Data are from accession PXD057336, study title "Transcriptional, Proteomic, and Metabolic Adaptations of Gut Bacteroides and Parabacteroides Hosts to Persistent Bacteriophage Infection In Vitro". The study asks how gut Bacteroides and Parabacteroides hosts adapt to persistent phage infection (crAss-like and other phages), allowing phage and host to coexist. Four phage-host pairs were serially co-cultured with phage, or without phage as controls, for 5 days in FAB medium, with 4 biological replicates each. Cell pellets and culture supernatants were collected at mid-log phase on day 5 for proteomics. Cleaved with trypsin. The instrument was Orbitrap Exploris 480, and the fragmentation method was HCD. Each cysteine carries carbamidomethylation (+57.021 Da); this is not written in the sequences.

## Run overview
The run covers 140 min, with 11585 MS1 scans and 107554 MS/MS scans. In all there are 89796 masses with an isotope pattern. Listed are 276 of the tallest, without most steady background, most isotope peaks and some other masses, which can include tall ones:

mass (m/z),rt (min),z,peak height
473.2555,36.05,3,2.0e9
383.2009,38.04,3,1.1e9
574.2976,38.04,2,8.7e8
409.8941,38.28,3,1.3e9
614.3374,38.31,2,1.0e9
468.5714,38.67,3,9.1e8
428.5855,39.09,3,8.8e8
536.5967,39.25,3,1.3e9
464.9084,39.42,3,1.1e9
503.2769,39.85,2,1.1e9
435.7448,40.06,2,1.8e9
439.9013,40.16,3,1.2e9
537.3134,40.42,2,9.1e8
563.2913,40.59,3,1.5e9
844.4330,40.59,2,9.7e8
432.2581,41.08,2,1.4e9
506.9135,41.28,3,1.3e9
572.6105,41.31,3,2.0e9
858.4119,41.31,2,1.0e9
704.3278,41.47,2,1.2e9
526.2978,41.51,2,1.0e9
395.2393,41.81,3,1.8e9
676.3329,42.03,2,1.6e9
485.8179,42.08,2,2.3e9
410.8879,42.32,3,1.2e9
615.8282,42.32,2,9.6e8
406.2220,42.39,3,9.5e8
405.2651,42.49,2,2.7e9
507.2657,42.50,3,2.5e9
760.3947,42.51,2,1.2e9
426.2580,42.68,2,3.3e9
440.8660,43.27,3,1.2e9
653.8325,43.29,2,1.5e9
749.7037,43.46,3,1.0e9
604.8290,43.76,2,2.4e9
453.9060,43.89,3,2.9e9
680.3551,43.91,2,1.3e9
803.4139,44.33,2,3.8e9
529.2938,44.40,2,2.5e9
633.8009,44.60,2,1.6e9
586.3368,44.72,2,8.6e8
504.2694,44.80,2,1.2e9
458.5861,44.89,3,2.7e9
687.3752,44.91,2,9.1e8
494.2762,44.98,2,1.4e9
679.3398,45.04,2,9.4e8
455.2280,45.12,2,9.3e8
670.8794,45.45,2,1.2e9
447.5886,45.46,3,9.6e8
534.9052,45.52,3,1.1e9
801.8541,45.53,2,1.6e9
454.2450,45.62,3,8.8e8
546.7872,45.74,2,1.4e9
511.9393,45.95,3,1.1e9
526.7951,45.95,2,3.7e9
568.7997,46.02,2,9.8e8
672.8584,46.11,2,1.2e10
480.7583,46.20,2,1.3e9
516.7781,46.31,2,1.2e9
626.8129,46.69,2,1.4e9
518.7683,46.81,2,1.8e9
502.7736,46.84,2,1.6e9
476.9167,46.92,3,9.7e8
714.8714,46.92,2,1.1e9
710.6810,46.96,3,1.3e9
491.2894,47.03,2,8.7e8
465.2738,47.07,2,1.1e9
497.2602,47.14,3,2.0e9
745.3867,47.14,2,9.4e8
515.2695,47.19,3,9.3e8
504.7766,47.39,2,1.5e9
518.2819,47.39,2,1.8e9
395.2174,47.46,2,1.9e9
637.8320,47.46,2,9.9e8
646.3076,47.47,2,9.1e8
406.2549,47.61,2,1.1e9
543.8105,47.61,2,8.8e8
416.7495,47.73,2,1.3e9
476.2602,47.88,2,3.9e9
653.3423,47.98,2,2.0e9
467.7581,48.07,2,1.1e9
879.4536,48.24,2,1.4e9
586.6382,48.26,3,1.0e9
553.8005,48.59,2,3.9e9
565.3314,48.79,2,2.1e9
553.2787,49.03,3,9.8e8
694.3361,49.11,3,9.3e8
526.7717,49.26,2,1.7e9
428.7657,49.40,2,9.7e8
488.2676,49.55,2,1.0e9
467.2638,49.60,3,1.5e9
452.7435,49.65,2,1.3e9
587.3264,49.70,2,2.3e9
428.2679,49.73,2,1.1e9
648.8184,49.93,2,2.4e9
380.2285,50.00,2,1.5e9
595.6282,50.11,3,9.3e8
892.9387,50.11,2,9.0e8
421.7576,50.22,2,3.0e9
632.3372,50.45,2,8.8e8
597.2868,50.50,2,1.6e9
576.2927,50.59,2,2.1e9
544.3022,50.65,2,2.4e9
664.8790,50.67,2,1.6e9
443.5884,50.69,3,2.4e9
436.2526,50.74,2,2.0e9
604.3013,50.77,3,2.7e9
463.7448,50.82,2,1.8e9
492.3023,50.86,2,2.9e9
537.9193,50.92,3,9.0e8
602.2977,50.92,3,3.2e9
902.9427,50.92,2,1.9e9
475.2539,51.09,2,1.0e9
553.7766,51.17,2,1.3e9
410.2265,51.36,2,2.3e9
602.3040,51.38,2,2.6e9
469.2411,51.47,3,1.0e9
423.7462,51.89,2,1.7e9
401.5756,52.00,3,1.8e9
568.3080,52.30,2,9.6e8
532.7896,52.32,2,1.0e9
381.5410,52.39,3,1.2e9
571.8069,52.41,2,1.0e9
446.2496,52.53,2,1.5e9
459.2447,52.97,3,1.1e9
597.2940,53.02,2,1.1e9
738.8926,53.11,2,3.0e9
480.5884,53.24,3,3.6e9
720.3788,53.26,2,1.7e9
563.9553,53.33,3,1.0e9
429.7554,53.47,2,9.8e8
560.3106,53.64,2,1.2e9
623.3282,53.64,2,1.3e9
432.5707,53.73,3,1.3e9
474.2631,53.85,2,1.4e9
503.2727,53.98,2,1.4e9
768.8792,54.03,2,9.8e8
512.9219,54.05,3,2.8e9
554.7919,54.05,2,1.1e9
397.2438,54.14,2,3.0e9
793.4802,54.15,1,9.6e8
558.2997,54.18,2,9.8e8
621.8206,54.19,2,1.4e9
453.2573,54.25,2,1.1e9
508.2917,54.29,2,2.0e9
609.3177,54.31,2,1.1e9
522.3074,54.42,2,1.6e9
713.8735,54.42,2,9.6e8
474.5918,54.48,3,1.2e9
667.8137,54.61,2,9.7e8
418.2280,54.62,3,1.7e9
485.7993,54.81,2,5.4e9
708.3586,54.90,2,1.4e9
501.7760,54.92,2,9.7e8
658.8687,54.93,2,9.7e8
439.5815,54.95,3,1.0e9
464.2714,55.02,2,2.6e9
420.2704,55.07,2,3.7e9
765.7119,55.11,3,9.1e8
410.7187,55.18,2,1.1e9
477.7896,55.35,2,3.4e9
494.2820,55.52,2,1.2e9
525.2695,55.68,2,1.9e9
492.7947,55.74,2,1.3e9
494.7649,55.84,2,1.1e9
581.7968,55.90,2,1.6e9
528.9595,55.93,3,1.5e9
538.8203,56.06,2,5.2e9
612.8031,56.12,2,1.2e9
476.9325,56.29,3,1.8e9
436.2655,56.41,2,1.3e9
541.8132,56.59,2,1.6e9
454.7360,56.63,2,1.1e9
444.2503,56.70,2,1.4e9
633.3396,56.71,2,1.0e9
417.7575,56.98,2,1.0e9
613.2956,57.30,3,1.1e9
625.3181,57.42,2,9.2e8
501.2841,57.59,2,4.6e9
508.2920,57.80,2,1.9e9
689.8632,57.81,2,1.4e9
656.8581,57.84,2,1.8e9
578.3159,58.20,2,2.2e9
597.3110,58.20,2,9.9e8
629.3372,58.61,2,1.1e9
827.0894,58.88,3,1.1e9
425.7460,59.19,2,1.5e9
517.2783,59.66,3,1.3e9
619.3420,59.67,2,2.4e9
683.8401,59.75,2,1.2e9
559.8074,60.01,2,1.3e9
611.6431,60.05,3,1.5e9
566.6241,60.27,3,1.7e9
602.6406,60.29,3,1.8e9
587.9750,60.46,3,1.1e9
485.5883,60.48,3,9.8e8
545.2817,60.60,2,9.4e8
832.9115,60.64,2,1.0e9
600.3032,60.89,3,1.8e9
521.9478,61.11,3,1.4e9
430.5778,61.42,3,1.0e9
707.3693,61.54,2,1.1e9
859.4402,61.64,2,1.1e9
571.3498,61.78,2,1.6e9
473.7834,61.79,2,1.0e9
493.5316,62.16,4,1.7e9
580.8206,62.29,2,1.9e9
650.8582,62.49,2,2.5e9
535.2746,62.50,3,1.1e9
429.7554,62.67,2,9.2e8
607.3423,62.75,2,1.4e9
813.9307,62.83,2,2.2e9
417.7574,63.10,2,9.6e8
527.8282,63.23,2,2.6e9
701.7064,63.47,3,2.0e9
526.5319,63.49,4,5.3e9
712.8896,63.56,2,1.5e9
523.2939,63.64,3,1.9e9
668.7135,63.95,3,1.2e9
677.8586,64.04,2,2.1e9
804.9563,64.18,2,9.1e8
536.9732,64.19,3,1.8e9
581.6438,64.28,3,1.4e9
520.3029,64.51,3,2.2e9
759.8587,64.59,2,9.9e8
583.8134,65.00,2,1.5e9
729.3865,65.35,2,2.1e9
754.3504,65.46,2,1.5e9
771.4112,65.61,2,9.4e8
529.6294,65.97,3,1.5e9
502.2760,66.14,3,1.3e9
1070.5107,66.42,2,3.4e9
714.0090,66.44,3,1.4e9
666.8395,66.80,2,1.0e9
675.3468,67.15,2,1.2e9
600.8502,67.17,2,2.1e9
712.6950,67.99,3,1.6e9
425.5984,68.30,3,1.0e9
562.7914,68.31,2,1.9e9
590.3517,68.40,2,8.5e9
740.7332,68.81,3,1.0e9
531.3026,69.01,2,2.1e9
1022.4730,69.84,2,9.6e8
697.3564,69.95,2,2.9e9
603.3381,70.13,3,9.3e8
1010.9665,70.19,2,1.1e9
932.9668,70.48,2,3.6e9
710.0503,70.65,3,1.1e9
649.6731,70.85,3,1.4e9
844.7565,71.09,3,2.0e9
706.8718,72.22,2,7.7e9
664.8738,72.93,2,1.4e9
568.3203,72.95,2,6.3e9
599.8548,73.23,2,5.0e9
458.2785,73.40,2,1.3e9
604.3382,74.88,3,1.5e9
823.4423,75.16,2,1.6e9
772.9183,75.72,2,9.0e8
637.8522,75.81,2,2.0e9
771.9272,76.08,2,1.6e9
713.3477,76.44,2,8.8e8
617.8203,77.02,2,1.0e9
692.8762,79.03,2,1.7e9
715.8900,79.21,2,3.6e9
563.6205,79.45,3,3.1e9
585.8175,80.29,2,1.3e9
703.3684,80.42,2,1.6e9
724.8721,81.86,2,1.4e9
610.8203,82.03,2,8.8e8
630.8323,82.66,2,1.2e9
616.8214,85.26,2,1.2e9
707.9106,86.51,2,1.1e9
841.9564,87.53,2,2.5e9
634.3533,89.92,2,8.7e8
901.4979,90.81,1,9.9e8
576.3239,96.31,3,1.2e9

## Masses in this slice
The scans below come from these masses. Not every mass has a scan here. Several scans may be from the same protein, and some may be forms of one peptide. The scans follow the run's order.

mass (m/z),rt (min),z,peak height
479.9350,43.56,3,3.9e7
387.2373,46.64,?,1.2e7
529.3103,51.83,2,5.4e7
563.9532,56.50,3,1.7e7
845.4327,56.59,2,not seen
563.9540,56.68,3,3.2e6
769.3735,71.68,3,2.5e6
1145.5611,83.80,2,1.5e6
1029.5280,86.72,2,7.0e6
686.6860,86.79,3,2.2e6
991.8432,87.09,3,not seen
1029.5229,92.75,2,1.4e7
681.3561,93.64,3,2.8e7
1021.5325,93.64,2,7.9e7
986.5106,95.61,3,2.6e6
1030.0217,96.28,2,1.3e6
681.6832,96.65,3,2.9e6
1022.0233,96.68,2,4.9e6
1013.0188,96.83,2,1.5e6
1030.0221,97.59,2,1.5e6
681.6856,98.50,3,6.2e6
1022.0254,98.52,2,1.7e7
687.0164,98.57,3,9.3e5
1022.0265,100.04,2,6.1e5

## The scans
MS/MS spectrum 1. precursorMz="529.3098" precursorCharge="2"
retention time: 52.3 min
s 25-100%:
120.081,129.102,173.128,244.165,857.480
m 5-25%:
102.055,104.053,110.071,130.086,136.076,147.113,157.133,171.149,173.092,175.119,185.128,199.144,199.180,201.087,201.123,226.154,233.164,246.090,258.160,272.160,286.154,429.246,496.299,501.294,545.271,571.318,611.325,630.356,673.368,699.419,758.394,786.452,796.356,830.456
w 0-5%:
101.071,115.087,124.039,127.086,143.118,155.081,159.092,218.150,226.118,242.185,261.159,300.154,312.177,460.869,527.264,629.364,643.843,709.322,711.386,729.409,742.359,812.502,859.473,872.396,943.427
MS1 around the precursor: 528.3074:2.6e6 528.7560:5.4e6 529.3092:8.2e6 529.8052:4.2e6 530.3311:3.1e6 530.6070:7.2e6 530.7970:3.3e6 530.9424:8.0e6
Identified fragments:
y1-H2O: 129.10
y1-NH3: 130.09
y1: 147.11
internal IA-CO: 157.13
immonium W: 159.09
a2: 173.13
internal IA: 185.13
b2: 201.12
internal KP: 226.15
internal IK: 242.19
a3: 244.17
b3: 272.16
y7++: 429.25
y4-H2O: 527.26
y4: 545.27
y5: 673.37
y6: 786.45
y7: 857.48
Possible peptides: {"SIAIKPWDK": "90%"}
Source protein: Ribosome-recycling factor (frr, A0A6N2VAX6, Bacteroides intestinalis)
Probable second peptide in the scan: AEVFDALHR (2+), giving y1 175.12, b2 201.09, b3 300.15, y2 312.18, y4 496.30, y5 611.33, y6 758.39

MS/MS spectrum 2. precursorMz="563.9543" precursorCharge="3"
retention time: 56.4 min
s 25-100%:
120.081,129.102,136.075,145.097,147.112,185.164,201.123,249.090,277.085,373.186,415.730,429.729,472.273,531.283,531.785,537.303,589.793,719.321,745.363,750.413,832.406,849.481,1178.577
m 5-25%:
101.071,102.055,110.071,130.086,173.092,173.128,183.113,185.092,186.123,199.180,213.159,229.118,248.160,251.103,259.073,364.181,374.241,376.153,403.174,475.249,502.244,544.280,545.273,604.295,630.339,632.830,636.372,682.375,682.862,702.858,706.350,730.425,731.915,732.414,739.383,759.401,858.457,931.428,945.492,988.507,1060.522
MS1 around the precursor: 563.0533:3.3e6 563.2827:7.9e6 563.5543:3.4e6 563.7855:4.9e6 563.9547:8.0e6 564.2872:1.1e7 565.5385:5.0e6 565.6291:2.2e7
Identified fragments:
immonium Q: 101.07
immonium E: 102.06
y1-H2O: 129.10
y1-NH3: 130.09
y1: 147.11
b6-H2O++: 364.18
b6++: 373.19
b3: 403.17
b7++: 429.73
y4: 475.25
b4: 502.24
y5: 604.30
b5: 630.34
y6: 719.32
b6: 745.36
y7: 832.41
b7: 858.46
y8: 945.49
y9: 1060.52
Possible peptides: {"MRDVKDILDEAQEK": "99%"}
Source protein: Ribosome-recycling factor (frr, A0A6N2VAX6, Bacteroides intestinalis)
Probable second peptide in the scan: M[+15.9949]EVNVYNIK (2+), giving b2 277.09, y3 374.24, b3 376.15, y4 537.30, y5 636.37, y6 750.41, y7 849.48

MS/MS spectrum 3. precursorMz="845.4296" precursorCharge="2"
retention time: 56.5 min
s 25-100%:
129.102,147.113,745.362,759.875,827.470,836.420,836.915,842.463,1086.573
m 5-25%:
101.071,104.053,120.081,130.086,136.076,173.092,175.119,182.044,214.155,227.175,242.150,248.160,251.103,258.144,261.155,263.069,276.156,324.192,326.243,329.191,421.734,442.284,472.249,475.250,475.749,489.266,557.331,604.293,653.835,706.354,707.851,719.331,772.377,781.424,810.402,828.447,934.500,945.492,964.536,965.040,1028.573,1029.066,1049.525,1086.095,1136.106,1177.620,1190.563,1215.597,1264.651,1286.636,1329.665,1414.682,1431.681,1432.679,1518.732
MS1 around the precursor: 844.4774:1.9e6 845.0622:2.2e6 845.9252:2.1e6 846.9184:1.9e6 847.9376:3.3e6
The same neutral mass as scan 2, at another charge and at about the same time. The peaks in common include scan 2's b6, y1, y4, y5, y6 and y8.
Identified fragments:
immonium Q: 101.07
immonium M: 104.05
y1-H2O: 129.10
y1-NH3: 130.09
y1: 147.11
y2-H2O: 258.14
y2: 276.16
y4: 475.25
y5: 604.29
b12++: 707.85
y6: 719.33
b6: 745.36
b13++: 772.38
p-H2O++: 836.42
p-NH3++: 836.92
y8: 945.49
b9: 1086.57
b10: 1215.60
b11: 1286.64
b12: 1414.68
Possible peptides: {"MRDVKDILDEAQEK": "99%"}
Source protein: Ribosome-recycling factor (frr, A0A6N2VAX6, Bacteroides intestinalis)

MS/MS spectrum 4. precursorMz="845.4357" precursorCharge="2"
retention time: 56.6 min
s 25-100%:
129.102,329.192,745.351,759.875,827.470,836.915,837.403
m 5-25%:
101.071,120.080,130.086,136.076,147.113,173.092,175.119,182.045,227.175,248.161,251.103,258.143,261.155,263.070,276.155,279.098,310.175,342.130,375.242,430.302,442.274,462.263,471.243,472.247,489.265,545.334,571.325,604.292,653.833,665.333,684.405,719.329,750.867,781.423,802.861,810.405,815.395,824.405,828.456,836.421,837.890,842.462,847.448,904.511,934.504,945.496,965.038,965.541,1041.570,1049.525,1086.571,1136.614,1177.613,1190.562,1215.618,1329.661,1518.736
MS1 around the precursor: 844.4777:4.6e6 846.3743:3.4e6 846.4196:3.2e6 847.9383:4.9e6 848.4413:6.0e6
The same precursor as scan 3 and at about the same time. The peaks in common include that scan's b9, b10, y1, y2, y5, y6 and y8.
Identified fragments:
immonium Q: 101.07
y1-H2O: 129.10
y1-NH3: 130.09
y1: 147.11
y2-H2O: 258.14
y2: 276.16
y5: 604.29
y6: 719.33
y7-NH3: 815.40
p-H2O++: 836.42
p-NH3++: 836.92
y8: 945.50
b9: 1086.57
b10: 1215.62
Possible peptides: {"MRDVKDILDEAQEK": "90%"}
Source protein: Ribosome-recycling factor (frr, A0A6N2VAX6, Bacteroides intestinalis)

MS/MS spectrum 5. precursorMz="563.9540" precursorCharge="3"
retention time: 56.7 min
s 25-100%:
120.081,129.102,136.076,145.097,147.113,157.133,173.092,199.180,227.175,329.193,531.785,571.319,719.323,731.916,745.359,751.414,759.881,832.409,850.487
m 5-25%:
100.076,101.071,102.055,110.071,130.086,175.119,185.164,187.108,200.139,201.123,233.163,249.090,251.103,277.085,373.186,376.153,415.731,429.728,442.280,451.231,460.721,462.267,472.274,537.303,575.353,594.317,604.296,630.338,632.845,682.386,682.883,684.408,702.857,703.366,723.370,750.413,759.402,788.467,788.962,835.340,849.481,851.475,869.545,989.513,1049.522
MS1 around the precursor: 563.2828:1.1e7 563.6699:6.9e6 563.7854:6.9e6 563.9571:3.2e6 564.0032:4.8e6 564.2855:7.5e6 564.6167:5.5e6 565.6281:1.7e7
The same precursor as scan 2 and at about the same time. Recurring here: that scan's b5, b6, b6++, b7++, y1, y5, y6 and y7.
Identified fragments:
immonium Q: 101.07
immonium E: 102.06
y1-H2O: 129.10
y1-NH3: 130.09
y1: 147.11
b6++: 373.19
b7++: 429.73
y5: 604.30
b5: 630.34
y6: 719.32
b6: 745.36
y7: 832.41
Possible peptides: {"MRDVKDILDEAQEK": "90%"}
Source protein: Ribosome-recycling factor (frr, A0A6N2VAX6, Bacteroides intestinalis)
Probable second peptide in the scan: M[+15.9949]EVNVYNIK (2+), giving b2 277.09, b3 376.15, y4 537.30, y6 750.41, y7 849.48

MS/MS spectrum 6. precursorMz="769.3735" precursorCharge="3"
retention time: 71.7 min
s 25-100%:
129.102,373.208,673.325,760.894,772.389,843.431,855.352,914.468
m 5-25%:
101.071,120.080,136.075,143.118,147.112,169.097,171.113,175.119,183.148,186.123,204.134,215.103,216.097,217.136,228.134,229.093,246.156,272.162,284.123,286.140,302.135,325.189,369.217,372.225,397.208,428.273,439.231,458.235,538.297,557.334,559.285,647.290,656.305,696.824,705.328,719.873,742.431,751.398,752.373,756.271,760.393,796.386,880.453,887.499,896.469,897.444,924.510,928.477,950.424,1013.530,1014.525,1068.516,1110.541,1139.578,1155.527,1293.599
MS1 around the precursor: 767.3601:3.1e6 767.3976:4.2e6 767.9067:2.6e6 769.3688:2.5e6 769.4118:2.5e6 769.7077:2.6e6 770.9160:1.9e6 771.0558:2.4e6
Identified fragments:
immonium Y: 136.08
internal VA-CO: 143.12
internal VA: 171.11
y1: 175.12
b2: 215.10
internal NT: 216.10
internal IN: 228.13
internal NN: 229.09
y2: 246.16
b3-H2O: 284.12
b3: 302.14
internal PIN: 325.19
internal PINN: 439.23
y4: 458.24
internal PINNV: 538.30
y5: 559.29
y6-NH3: 656.31
y6: 673.33
y7: 772.39
y8: 843.43
b8: 855.35
y9-NH3: 897.44
y9: 914.47
y10: 1013.53
y10 isotope: 1014.53
y11-NH3: 1110.54
Possible peptides: {"VDSYGSM[+15.9949]VPINNVAAVNTPDAR": "99%"}
Source protein: a variant or close relative of Ribosome-recycling factor (frr, A0A6N2VAX6, Bacteroides intestinalis)

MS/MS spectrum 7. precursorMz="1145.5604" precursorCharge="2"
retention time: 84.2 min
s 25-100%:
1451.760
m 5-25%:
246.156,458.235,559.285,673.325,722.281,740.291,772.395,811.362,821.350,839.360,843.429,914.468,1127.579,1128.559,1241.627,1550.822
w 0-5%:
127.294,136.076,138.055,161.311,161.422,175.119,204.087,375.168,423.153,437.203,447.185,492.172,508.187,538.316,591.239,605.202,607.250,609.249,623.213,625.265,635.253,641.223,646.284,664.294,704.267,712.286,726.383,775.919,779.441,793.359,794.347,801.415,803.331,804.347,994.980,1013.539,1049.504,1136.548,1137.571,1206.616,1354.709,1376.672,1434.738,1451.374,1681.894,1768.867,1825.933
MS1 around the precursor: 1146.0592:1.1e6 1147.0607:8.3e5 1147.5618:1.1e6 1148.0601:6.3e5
Relative to scan 6, this peptide measures about 15.99 Da lighter. The peaks in common include that scan's y2, y4, y5, y6, y7, y8, y9 and y10. Moved by the same mass: scan 6's b8 to 839.36.
Identified fragments:
immonium Y: 136.08
y1: 175.12
y2: 246.16
internal GSMV: 375.17
internal DSYG: 423.15
b4-H2O: 447.19
y4: 458.24
y5: 559.29
b6-H2O: 591.24
b6: 609.25
y6: 673.33
b7-H2O: 722.28
y14++: 726.38
b7: 740.29
y7: 772.40
y15++: 775.92
a8: 811.36
b8-H2O: 821.35
b8: 839.36
y8: 843.43
y9: 914.47
y10: 1013.54
b10: 1049.50
y11: 1127.58
p-H2O++: 1136.55
y12: 1241.63
y13: 1354.71
y14-NH3: 1434.74
y14: 1451.76
y15: 1550.82
y18: 1825.93
Possible peptides: {"VDSYGSMVPINNVAAVNTPDAR": "99%"}
Source protein: a variant or close relative of Ribosome-recycling factor (frr, A0A6N2VAX6, Bacteroides intestinalis)

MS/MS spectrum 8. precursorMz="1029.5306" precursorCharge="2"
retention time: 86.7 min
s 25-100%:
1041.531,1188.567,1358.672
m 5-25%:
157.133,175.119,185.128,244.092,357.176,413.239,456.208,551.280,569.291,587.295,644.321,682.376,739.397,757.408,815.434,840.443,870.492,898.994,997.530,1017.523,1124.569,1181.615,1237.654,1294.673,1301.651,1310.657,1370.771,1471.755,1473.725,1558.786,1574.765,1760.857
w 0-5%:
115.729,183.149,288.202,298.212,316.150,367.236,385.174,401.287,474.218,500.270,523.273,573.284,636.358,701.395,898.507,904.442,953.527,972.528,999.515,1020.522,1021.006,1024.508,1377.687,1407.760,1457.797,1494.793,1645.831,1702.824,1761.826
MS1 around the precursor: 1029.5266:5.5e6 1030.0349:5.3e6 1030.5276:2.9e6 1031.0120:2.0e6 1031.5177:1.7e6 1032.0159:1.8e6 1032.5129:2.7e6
Identified fragments:
a2: 157.13
y1: 175.12
b2: 185.13
internal EN: 244.09
y2: 288.20
b3: 298.21
internal IDS: 316.15
y3: 401.29
b4: 413.24
b5: 500.27
b6-H2O: 569.29
b7-H2O: 682.38
y6: 701.40
b8-H2O: 739.40
b8: 757.41
y7: 815.43
b9: 870.49
b10-CH4SO: 953.53
p-CH4SO++: 997.53
b10-H2O: 999.52
b10: 1017.52
p-H2O++: 1020.52
y9-NH3: 1024.51
y9: 1041.53
y10-CH4SO: 1124.57
y10: 1188.57
y11-CH4SO: 1237.65
y12-CH4SO: 1294.67
y11: 1301.65
y12: 1358.67
y13-CH4SO: 1407.76
y13: 1471.76
y14-CH4SO: 1494.79
y14: 1558.79
y15: 1645.83
y16: 1760.86
Possible peptides: {"AIIDSSLGIM[+15.9949]PENNGEIIR": "99%"}
Source protein: Ribosome-recycling factor (frr, A0A6N2VAX6, Bacteroides intestinalis)

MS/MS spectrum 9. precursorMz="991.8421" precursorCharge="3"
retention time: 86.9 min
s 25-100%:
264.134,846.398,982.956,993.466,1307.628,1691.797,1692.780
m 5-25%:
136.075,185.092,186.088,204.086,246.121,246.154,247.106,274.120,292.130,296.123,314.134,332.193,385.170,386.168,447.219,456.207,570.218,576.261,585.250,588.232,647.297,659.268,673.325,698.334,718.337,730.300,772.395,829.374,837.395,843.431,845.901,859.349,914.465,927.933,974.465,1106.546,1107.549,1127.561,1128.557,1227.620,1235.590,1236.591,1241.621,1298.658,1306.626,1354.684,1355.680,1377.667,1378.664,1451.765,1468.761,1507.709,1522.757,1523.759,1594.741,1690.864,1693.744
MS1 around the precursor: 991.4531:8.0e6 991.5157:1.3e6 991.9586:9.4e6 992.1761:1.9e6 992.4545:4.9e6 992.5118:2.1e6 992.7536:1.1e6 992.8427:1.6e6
Against scan 6, the neutral mass is about 667.41 Da heavier. The peaks in common include scan 6's y2, y6, y7, y8 and y9. Shifted by that mass: that scan's b8 to 1522.76 (b14 here).
Identified fragments:
immonium Y: 136.08
y2: 246.15
y6: 673.33
y7: 772.40
y8: 843.43
y9: 914.47
y12: 1241.62
b25-NH3++: 1298.66
y13: 1354.68
b26-H2O++: 1355.68
y14: 1451.77
b14: 1522.76
b14 isotope: 1523.76
Possible peptides: {"LLDGIRVDSYGSM[+15.9949]VPINNVAAVNTPDAR": "90%"}
Source protein: a variant or close relative of Ribosome-recycling factor (frr, A0A6N2VAX6, Bacteroides intestinalis)
Probable second peptide in the scan: QYPSEAAELFQAAEDNAK (2+), giving b2 292.13, y3 332.19, y4 447.22, y5 576.26, y6 647.30, y7 718.34, y8 846.40, y9 993.47, y10 1106.55, y11 1235.59, y12 1306.63, y13 1377.67

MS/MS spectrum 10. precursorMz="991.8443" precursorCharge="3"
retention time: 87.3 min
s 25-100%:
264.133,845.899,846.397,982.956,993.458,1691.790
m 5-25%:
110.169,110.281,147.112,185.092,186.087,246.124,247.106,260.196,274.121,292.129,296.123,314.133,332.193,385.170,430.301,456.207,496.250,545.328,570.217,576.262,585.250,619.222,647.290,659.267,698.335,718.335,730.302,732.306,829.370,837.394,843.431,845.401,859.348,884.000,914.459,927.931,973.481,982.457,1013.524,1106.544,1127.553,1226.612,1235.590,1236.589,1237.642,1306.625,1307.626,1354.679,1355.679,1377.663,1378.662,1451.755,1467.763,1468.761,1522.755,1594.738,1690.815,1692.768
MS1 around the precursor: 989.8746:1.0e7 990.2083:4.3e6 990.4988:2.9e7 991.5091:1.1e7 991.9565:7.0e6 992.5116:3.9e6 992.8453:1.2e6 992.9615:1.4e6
Same precursor as scan 9 and at about the same time. Shared peaks include that scan's b14, y8, y9 and y14.
Identified fragments:
y8: 843.43
y9: 914.46
y10: 1013.52
b26-H2O++: 1355.68
y14: 1451.76
b14: 1522.76
Possible peptides: {"LLDGIRVDSYGSM[+15.9949]VPINNVAAVNTPDAR": "60%"}
Source protein: a variant or close relative of Ribosome-recycling factor (frr, A0A6N2VAX6, Bacteroides intestinalis), if the peptide is right
Probable second peptide in the scan: QYPSEAAELFQAAEDNAK (2+), giving y1 147.11, b2 292.13, y3 332.19, y5 576.26, y7 718.34, y8 846.40, y9 993.46, y10 1106.54, y11 1235.59, y12 1306.63, y13 1377.66

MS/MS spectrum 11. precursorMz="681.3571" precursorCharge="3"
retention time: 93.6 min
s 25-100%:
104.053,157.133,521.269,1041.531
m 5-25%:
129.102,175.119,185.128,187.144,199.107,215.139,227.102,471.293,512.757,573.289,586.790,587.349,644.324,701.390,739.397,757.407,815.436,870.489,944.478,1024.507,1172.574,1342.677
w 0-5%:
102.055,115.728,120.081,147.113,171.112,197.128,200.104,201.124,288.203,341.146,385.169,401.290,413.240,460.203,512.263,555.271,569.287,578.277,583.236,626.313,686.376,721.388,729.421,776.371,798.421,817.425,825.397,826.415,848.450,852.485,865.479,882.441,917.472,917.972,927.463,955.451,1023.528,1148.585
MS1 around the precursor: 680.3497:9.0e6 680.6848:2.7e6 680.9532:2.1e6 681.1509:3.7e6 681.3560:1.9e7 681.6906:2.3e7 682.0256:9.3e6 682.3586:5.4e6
Compared with scan 8, the neutral mass is about 16.00 Da lighter. The peaks in common include scan 8's b8, b9, y1, y2, y3, y6, y7 and y9. Shifted by that mass: scan 8's y10 to 1172.57, y12 to 1342.68.
Identified fragments:
immonium E: 102.06
immonium M: 104.05
a2: 157.13
internal LG: 171.11
y1: 175.12
b2: 185.13
internal PE-CO: 199.11
internal SL: 201.12
internal PE: 227.10
y2: 288.20
internal PEN: 341.15
y3: 401.29
b4: 413.24
y9-H2O++: 512.26
y9-NH3++: 512.76
y9++: 521.27
b6-H2O: 569.29
y10-NH3++: 578.28
y10++: 586.79
y5: 587.35
y6: 701.39
b8-H2O: 739.40
b8: 757.41
y7: 815.44
b9-H2O: 852.49
b9: 870.49
y8: 944.48
y9-H2O: 1023.53
y9-NH3: 1024.51
y9: 1041.53
y10: 1172.57
y12: 1342.68
Possible peptides: {"AIIDSSLGIMPENNGEIIR": "99%"}
Source protein: Ribosome-recycling factor (frr, A0A6N2VAX6, Bacteroides intestinalis)

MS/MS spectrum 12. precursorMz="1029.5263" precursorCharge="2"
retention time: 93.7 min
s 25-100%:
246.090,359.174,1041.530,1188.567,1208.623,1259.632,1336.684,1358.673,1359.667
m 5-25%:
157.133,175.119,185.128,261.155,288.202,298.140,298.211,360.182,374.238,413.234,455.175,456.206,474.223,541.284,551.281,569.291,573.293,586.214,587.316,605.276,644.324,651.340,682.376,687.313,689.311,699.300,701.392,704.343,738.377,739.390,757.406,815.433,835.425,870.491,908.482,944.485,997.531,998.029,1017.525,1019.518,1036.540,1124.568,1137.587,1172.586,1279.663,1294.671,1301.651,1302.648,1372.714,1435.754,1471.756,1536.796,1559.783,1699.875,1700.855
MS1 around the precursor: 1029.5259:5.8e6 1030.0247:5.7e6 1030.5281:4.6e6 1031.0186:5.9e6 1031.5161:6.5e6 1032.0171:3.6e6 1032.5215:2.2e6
Identified fragments: no assignments
Possible peptides: no peptide assigned

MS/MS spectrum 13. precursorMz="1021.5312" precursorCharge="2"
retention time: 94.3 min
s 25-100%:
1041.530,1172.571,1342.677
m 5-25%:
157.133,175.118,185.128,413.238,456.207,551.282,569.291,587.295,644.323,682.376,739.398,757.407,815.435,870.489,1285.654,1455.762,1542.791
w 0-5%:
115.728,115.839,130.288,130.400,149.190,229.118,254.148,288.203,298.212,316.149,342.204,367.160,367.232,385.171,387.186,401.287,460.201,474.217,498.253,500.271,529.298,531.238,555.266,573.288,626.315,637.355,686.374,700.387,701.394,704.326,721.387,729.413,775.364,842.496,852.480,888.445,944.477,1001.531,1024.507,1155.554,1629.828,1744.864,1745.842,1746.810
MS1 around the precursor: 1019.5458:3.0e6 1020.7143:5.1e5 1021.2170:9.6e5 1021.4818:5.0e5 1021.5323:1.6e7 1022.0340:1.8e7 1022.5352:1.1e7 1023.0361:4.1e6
Same neutral mass as scan 11, in a different charge state. Shared peaks include that scan's y2, y3, y6, y7, y8, y9, y10 and y12.
Identified fragments:
a2: 157.13
y1: 175.12
b2: 185.13
internal ID: 229.12
y2: 288.20
b3: 298.21
internal IDS: 316.15
internal IID: 342.20
y3: 401.29
b4: 413.24
b5: 500.27
b6-H2O: 569.29
b7-H2O: 682.38
b7: 700.39
y6: 701.39
a8: 729.41
b8-H2O: 739.40
b8: 757.41
y7: 815.44
a9: 842.50
b9-H2O: 852.48
b9: 870.49
y8: 944.48
b10: 1001.53
y9-NH3: 1024.51
y9: 1041.53
y10-NH3: 1155.55
y10: 1172.57
y11: 1285.65
y12: 1342.68
y13: 1455.76
y14: 1542.79
y15: 1629.83
y16: 1744.86
Possible peptides: {"AIIDSSLGIMPENNGEIIR": "99%"}
Source protein: Ribosome-recycling factor (frr, A0A6N2VAX6, Bacteroides intestinalis)

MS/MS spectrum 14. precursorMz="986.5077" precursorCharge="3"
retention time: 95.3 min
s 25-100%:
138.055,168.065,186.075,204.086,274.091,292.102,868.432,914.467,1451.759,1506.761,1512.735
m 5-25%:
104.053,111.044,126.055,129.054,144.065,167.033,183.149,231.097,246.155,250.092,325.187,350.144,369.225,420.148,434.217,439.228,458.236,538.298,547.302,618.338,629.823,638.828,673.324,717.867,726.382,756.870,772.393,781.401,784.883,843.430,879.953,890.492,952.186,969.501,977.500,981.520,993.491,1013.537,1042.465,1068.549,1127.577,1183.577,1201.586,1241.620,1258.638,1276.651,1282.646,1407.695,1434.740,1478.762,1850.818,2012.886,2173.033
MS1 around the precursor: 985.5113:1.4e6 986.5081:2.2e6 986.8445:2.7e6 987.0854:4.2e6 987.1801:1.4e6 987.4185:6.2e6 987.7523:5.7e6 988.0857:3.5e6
Against scan 9, this peptide measures about 16.00 Da lighter. The peaks in common include scan 9's y2, y6, y7, y8, y9, y12 and y14. Shifted by that mass: scan 9's b14 to 1506.76.
Identified fragments:
immonium M: 104.05
y2: 246.16
internal PIN: 325.19
internal PINN: 439.23
y4: 458.24
internal PINNV: 538.30
b12-H2O++: 629.82
b12++: 638.83
y6: 673.32
y14-NH3++: 717.87
y14++: 726.38
y7: 772.39
y8: 843.43
y9: 914.47
y10: 1013.54
y11: 1127.58
y12: 1241.62
b12-H2O: 1258.64
b12: 1276.65
b13: 1407.70
y14-NH3: 1434.74
y14: 1451.76
a14: 1478.76
b14: 1506.76
y21-H2O: 2173.03
Possible peptides: {"LLDGIRVDSYGSMVPINNVAAVNTPDAR": "90%"}
Source protein: a variant or close relative of Ribosome-recycling factor (frr, A0A6N2VAX6, Bacteroides intestinalis)

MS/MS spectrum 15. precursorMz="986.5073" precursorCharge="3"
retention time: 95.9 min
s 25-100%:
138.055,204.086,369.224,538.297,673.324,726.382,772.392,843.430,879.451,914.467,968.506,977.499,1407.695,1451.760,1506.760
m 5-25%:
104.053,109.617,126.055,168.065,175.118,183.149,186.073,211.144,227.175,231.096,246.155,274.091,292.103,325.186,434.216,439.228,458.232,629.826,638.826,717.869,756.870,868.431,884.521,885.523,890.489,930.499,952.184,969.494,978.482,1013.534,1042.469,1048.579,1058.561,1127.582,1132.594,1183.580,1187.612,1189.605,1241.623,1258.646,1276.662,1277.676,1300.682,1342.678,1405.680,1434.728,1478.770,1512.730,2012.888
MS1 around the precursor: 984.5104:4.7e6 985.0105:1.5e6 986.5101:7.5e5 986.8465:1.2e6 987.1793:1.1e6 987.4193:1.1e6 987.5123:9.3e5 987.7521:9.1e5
The same precursor as scan 14. The peaks in common include scan 14's y7, y8, y9, y10, y11, y12, y14 and y14++.
Identified fragments:
immonium M: 104.05
y1: 175.12
internal PI-CO: 183.15
internal PI: 211.14
b2: 227.18
y2: 246.16
internal PIN: 325.19
internal PINN: 439.23
y4: 458.23
internal PINNV: 538.30
b12-H2O++: 629.83
b12++: 638.83
y6: 673.32
y14-NH3++: 717.87
y14++: 726.38
y7: 772.39
y8: 843.43
y9: 914.47
y10: 1013.53
y11: 1127.58
b10: 1132.59
b11: 1189.61
y12: 1241.62
b12-H2O: 1258.65
b12: 1276.66
b12 isotope: 1277.68
b13: 1407.70
y14-NH3: 1434.73
y14: 1451.76
a14: 1478.77
b14: 1506.76
Possible peptides: {"LLDGIRVDSYGSMVPINNVAAVNTPDAR": "99%"}
Source protein: a variant or close relative of Ribosome-recycling factor (frr, A0A6N2VAX6, Bacteroides intestinalis)

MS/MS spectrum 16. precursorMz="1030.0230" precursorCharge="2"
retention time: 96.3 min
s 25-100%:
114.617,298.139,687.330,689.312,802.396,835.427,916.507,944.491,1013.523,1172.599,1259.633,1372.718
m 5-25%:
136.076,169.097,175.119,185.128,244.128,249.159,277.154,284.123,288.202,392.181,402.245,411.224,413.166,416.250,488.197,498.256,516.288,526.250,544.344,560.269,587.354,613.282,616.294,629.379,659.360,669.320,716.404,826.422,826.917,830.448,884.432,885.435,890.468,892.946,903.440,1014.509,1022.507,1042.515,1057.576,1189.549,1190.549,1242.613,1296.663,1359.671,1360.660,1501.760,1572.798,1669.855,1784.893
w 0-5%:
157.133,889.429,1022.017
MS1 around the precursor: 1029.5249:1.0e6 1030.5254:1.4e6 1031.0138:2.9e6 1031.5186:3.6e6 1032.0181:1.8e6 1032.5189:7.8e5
Compared with scan 8, the neutral mass is about 0.98 Da heavier. Shared peaks include scan 8's b2, y1 and y2. Moved by the same mass: scan 8's y9 to 1042.52, y10 to 1189.55.
Identified fragments:
a2: 157.13
y1: 175.12
b2: 185.13
y2: 288.20
y5: 587.35
y9: 1042.52
y10: 1189.55
Possible peptides: {"AIIDSSLGIM[+15.9949]PENN[+0.9840]GEIIR": "75%", "AIIDSSLGIM[+15.9949]PEN[+0.9840]NGEIIR": "10%"}
Source protein: Ribosome-recycling factor (frr, A0A6N2VAX6, Bacteroides intestinalis), if the peptide is right

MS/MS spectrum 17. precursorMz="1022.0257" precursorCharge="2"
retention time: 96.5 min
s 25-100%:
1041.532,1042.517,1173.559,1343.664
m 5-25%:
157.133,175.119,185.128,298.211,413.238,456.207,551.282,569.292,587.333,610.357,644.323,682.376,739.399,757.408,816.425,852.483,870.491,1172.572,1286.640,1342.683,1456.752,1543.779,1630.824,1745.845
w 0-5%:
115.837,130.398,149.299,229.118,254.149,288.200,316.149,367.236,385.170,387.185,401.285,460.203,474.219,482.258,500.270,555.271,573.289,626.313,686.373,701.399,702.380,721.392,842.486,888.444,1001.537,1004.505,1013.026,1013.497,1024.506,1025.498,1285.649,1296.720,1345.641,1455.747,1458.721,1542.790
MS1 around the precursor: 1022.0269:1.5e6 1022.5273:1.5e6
Relative to scan 11, this peptide measures about 0.99 Da heavier. Shared peaks include scan 11's b2, b4, b8, b9, y1, y2 and y3. Moved by the same mass: that scan's y6 to 702.38, y7 to 816.43, y9 to 1042.52, y10 to 1173.56, y12 to 1343.66.
Identified fragments:
a2: 157.13
y1: 175.12
b2: 185.13
internal ID: 229.12
y2: 288.20
b3: 298.21
internal IDS: 316.15
y3: 401.29
b4: 413.24
b5-H2O: 482.26
b5: 500.27
b6-H2O: 569.29
b7-H2O: 682.38
y6: 702.38
b8-H2O: 739.40
b8: 757.41
y7: 816.43
b9-H2O: 852.48
b9: 870.49
b10: 1001.54
p-H2O++: 1013.03
p-NH3++: 1013.50
y9-H2O: 1024.51
y9-NH3: 1025.50
y9: 1042.52
y10: 1173.56
y11: 1286.64
y12: 1343.66
y13: 1456.75
y14: 1543.78
y15: 1630.82
y16: 1745.85
Possible peptides: {"AIIDSSLGIMPENN[+0.9840]GEIIR": "85%", "AIIDSSLGIMPEN[+0.9840]NGEIIR": "10%"}
Source protein: Ribosome-recycling factor (frr, A0A6N2VAX6, Bacteroides intestinalis)

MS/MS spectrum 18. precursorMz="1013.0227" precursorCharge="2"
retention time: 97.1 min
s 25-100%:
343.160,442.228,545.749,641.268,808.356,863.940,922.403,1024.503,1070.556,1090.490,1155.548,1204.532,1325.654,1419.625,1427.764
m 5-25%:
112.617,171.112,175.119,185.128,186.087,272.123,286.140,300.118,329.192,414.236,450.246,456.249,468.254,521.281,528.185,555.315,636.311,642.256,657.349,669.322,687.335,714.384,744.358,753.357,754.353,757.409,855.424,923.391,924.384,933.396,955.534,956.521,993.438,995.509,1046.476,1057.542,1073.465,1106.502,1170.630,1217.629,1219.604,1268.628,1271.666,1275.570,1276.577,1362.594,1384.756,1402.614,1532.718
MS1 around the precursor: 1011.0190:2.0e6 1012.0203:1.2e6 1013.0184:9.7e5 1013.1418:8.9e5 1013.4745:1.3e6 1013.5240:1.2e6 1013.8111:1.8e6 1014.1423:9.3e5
Identified fragments:
y1: 175.12
b2: 185.13
b8: 757.41
y9: 1024.50
y10: 1155.55
y11: 1268.63
y12: 1325.65
Possible peptides: {"AIIDSSLGIMPEN[-17.0265]NGEIIR": "20%", "AIIDSSLGIMPENN[-17.0265]GEIIR": "20%"}
Source protein: Ribosome-recycling factor (frr, A0A6N2VAX6, Bacteroides intestinalis), if the peptide is right

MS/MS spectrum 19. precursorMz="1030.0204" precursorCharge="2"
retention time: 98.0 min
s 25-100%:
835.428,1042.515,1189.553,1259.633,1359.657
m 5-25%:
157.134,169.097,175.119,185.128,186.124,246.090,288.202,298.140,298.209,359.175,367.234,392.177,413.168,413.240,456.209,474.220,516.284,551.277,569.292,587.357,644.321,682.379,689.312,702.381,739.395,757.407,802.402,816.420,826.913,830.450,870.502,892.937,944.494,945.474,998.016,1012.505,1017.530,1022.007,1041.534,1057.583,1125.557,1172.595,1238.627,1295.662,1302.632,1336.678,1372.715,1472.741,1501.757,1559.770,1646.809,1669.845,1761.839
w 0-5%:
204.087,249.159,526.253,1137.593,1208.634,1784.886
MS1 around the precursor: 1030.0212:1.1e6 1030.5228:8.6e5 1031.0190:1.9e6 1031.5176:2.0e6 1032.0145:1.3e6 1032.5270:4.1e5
Compared with scan 8, the neutral mass is about 0.98 Da heavier. The peaks in common include scan 8's b2, b3, b4, b8, b9, b10, y1 and y2. Moved by the same mass: that scan's y6 to 702.38, y7 to 816.42, y9 to 1042.52, y10 to 1189.55, y11 to 1302.63.
Identified fragments:
a2: 157.13
y1: 175.12
b2: 185.13
y2: 288.20
b3: 298.21
b4: 413.24
b6-H2O: 569.29
y5: 587.36
b7-H2O: 682.38
y6: 702.38
b8-H2O: 739.40
b8: 757.41
y7: 816.42
b9: 870.50
y8: 945.47
b10: 1017.53
y9: 1042.52
y10-CH4SO: 1125.56
y10: 1189.55
y12-CH4SO: 1295.66
y11: 1302.63
y12: 1359.66
y13: 1472.74
y14: 1559.77
y15: 1646.81
y16: 1761.84
Possible peptides: {"AIIDSSLGIM[+15.9949]PENN[+0.9840]GEIIR": "98%"}
Source protein: Ribosome-recycling factor (frr, A0A6N2VAX6, Bacteroides intestinalis)

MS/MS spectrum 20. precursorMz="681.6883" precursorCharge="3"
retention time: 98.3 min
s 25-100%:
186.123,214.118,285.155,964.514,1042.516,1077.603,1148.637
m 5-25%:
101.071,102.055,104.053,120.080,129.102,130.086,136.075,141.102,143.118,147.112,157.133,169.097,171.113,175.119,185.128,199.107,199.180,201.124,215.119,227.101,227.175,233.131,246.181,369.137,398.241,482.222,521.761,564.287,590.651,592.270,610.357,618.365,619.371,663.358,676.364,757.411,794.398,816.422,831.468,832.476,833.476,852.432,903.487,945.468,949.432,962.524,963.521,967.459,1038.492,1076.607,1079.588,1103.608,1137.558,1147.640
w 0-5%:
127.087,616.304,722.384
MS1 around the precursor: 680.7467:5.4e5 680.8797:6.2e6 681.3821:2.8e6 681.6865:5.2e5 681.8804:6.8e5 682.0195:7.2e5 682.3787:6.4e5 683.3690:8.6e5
Same neutral mass as scan 17, at another charge, but 2 min later. The peaks in common include that scan's b2, b8, y1, y7 and y9.
Identified fragments:
immonium E: 102.06
immonium M: 104.05
a2: 157.13
y1: 175.12
b2: 185.13
y9++: 521.76
b8: 757.41
y7: 816.42
y8: 945.47
y9: 1042.52
Possible peptides: {"AIIDSSLGIMPENN[+0.9840]GEIIR": "65%", "AIIDSSLGIMPEN[+0.9840]NGEIIR": "15%"}
Source protein: Ribosome-recycling factor (frr, A0A6N2VAX6, Bacteroides intestinalis), if the peptide is right

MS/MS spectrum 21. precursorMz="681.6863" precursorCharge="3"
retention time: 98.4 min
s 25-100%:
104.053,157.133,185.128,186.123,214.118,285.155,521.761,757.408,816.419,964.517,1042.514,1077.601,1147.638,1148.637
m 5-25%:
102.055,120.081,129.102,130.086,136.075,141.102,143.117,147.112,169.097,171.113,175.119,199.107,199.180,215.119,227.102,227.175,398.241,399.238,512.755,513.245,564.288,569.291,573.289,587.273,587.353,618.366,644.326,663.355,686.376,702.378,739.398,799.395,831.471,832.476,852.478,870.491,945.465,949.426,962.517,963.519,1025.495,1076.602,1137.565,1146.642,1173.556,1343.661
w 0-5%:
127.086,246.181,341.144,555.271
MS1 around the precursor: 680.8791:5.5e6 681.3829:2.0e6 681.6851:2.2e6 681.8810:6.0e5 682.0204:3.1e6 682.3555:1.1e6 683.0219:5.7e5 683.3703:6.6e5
The same neutral mass as scan 17, in a different charge state, but 2 min later. The peaks in common include that scan's b8, b9, y1, y6, y7, y9, y10 and y12.
Identified fragments:
immonium E: 102.06
immonium M: 104.05
internal LG-CO: 143.12
a2: 157.13
internal LG: 171.11
y1: 175.12
b2: 185.13
internal PE-CO: 199.11
internal II-CO: 199.18
internal PE: 227.10
internal II: 227.18
internal PEN: 341.14
y9-H2O++: 512.76
y9-NH3++: 513.25
y9++: 521.76
b6-H2O: 569.29
y5: 587.35
y6: 702.38
b8-H2O: 739.40
b8: 757.41
y7-NH3: 799.40
y7: 816.42
b9-H2O: 852.48
b9: 870.49
y8: 945.47
y9-NH3: 1025.50
y9: 1042.51
y10: 1173.56
y12: 1343.66
Possible peptides: {"AIIDSSLGIMPENN[+0.9840]GEIIR": "99%"}
Source protein: Ribosome-recycling factor (frr, A0A6N2VAX6, Bacteroides intestinalis)

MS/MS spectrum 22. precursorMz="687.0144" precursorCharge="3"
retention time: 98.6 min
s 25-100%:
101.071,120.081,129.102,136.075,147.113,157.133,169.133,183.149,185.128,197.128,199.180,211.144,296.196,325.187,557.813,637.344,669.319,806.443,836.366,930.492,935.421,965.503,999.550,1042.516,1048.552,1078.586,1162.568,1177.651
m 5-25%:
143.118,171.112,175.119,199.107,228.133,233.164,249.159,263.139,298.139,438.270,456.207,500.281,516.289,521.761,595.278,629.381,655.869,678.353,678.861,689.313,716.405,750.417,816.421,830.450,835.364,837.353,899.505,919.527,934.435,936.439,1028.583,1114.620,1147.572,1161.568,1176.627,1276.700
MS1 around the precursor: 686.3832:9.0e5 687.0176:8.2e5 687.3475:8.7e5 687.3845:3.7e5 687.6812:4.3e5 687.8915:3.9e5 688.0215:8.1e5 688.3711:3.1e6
Same neutral mass as scan 19, in a different charge state. Shared peaks include that scan's b2, y1, y7 and y9.
Identified fragments:
a2: 157.13
y1: 175.12
b2: 185.13
y9++: 521.76
y10++: 595.28
y7: 816.42
y9: 1042.52
Possible peptides: {"AIIDSSLGIM[+15.9949]PENN[+0.9840]GEIIR": "60%", "AIIDSSLGIM[+15.9949]PEN[+0.9840]NGEIIR": "10%"}
Source protein: Ribosome-recycling factor (frr, A0A6N2VAX6, Bacteroides intestinalis), if the peptide is right

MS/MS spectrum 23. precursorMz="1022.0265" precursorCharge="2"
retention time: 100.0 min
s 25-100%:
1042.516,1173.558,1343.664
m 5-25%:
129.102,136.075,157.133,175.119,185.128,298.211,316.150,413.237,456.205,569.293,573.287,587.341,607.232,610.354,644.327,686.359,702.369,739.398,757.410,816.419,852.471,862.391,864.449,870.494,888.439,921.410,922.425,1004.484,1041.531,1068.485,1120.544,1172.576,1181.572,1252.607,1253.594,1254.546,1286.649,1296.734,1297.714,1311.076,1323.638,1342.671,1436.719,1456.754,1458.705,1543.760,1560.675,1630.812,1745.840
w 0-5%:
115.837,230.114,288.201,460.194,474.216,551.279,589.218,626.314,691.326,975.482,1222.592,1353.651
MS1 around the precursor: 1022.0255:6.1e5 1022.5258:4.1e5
The same neutral mass as scan 21, in a different charge state, but 2 min later. Shared peaks include scan 21's b9, y1, y5, y6, y7, y9, y10 and y12.
Identified fragments:
a2: 157.13
y1: 175.12
b2: 185.13
y2: 288.20
b3: 298.21
internal IDS: 316.15
b4: 413.24
b6-H2O: 569.29
y5: 587.34
y6: 702.37
b8-H2O: 739.40
b8: 757.41
y7: 816.42
b9-H2O: 852.47
b9: 870.49
y9: 1042.52
y10: 1173.56
y11: 1286.65
b13-H2O: 1323.64
y12: 1343.66
y13: 1456.75
y14: 1543.76
y15: 1630.81
y16: 1745.84
Possible peptides: {"AIIDSSLGIMPENN[+0.9840]GEIIR": "98%"}
Source protein: Ribosome-recycling factor (frr, A0A6N2VAX6, Bacteroides intestinalis)

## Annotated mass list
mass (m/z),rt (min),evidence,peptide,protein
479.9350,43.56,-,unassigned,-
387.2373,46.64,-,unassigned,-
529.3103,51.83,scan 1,SIAIKPWDK,frr
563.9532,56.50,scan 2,MRDVKDILDEAQEK,frr
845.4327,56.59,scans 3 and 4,MRDVKDILDEAQEK,frr
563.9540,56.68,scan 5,MRDVKDILDEAQEK,frr
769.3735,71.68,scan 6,VDSYGSM[+15.9949]VPINNVAAVNTPDAR,a variant or close relative of frr
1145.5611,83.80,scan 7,VDSYGSMVPINNVAAVNTPDAR,a variant or close relative of frr
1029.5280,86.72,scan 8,AIIDSSLGIM[+15.9949]PENNGEIIR,frr
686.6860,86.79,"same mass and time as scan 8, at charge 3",AIIDSSLGIM[+15.9949]PENNGEIIR,frr
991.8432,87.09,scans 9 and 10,LLDGIRVDSYGSM[+15.9949]VPINNVAAVNTPDAR,a variant or close relative of frr
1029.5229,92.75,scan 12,unassigned,-
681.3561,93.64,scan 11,AIIDSSLGIMPENNGEIIR,frr
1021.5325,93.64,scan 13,AIIDSSLGIMPENNGEIIR,frr
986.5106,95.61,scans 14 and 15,LLDGIRVDSYGSMVPINNVAAVNTPDAR,a variant or close relative of frr
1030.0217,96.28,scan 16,AIIDSSLGIM[+15.9949]PENN[+0.9840]GEIIR (uncertain),"frr, if the peptide is right"
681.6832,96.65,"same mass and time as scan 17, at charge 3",AIIDSSLGIMPENN[+0.9840]GEIIR (site uncertain),frr
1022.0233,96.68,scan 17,AIIDSSLGIMPENN[+0.9840]GEIIR (site uncertain),frr
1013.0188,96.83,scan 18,AIIDSSLGIMPEN[-17.0265]NGEIIR (only a guess),"frr, if the peptide is right"
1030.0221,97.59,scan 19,AIIDSSLGIM[+15.9949]PENN[+0.9840]GEIIR,frr
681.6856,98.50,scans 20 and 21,AIIDSSLGIMPENN[+0.9840]GEIIR,frr
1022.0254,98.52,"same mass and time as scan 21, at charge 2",AIIDSSLGIMPENN[+0.9840]GEIIR,frr
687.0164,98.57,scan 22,AIIDSSLGIM[+15.9949]PENN[+0.9840]GEIIR (uncertain),"frr, if the peptide is right"
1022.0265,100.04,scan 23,AIIDSSLGIMPENN[+0.9840]GEIIR,frr

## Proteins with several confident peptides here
- Scans 1, 2, 3, 4, 5, 6, 7, 8, 9, 11, 13, 14, 15, 17, 19, 21 and 23: 5 peptides of Ribosome-recycling factor (frr, A0A6N2VAX6, Bacteroides intestinalis) or of its close relatives. Scans 10, 16, 18, 20 and 22 may belong here too.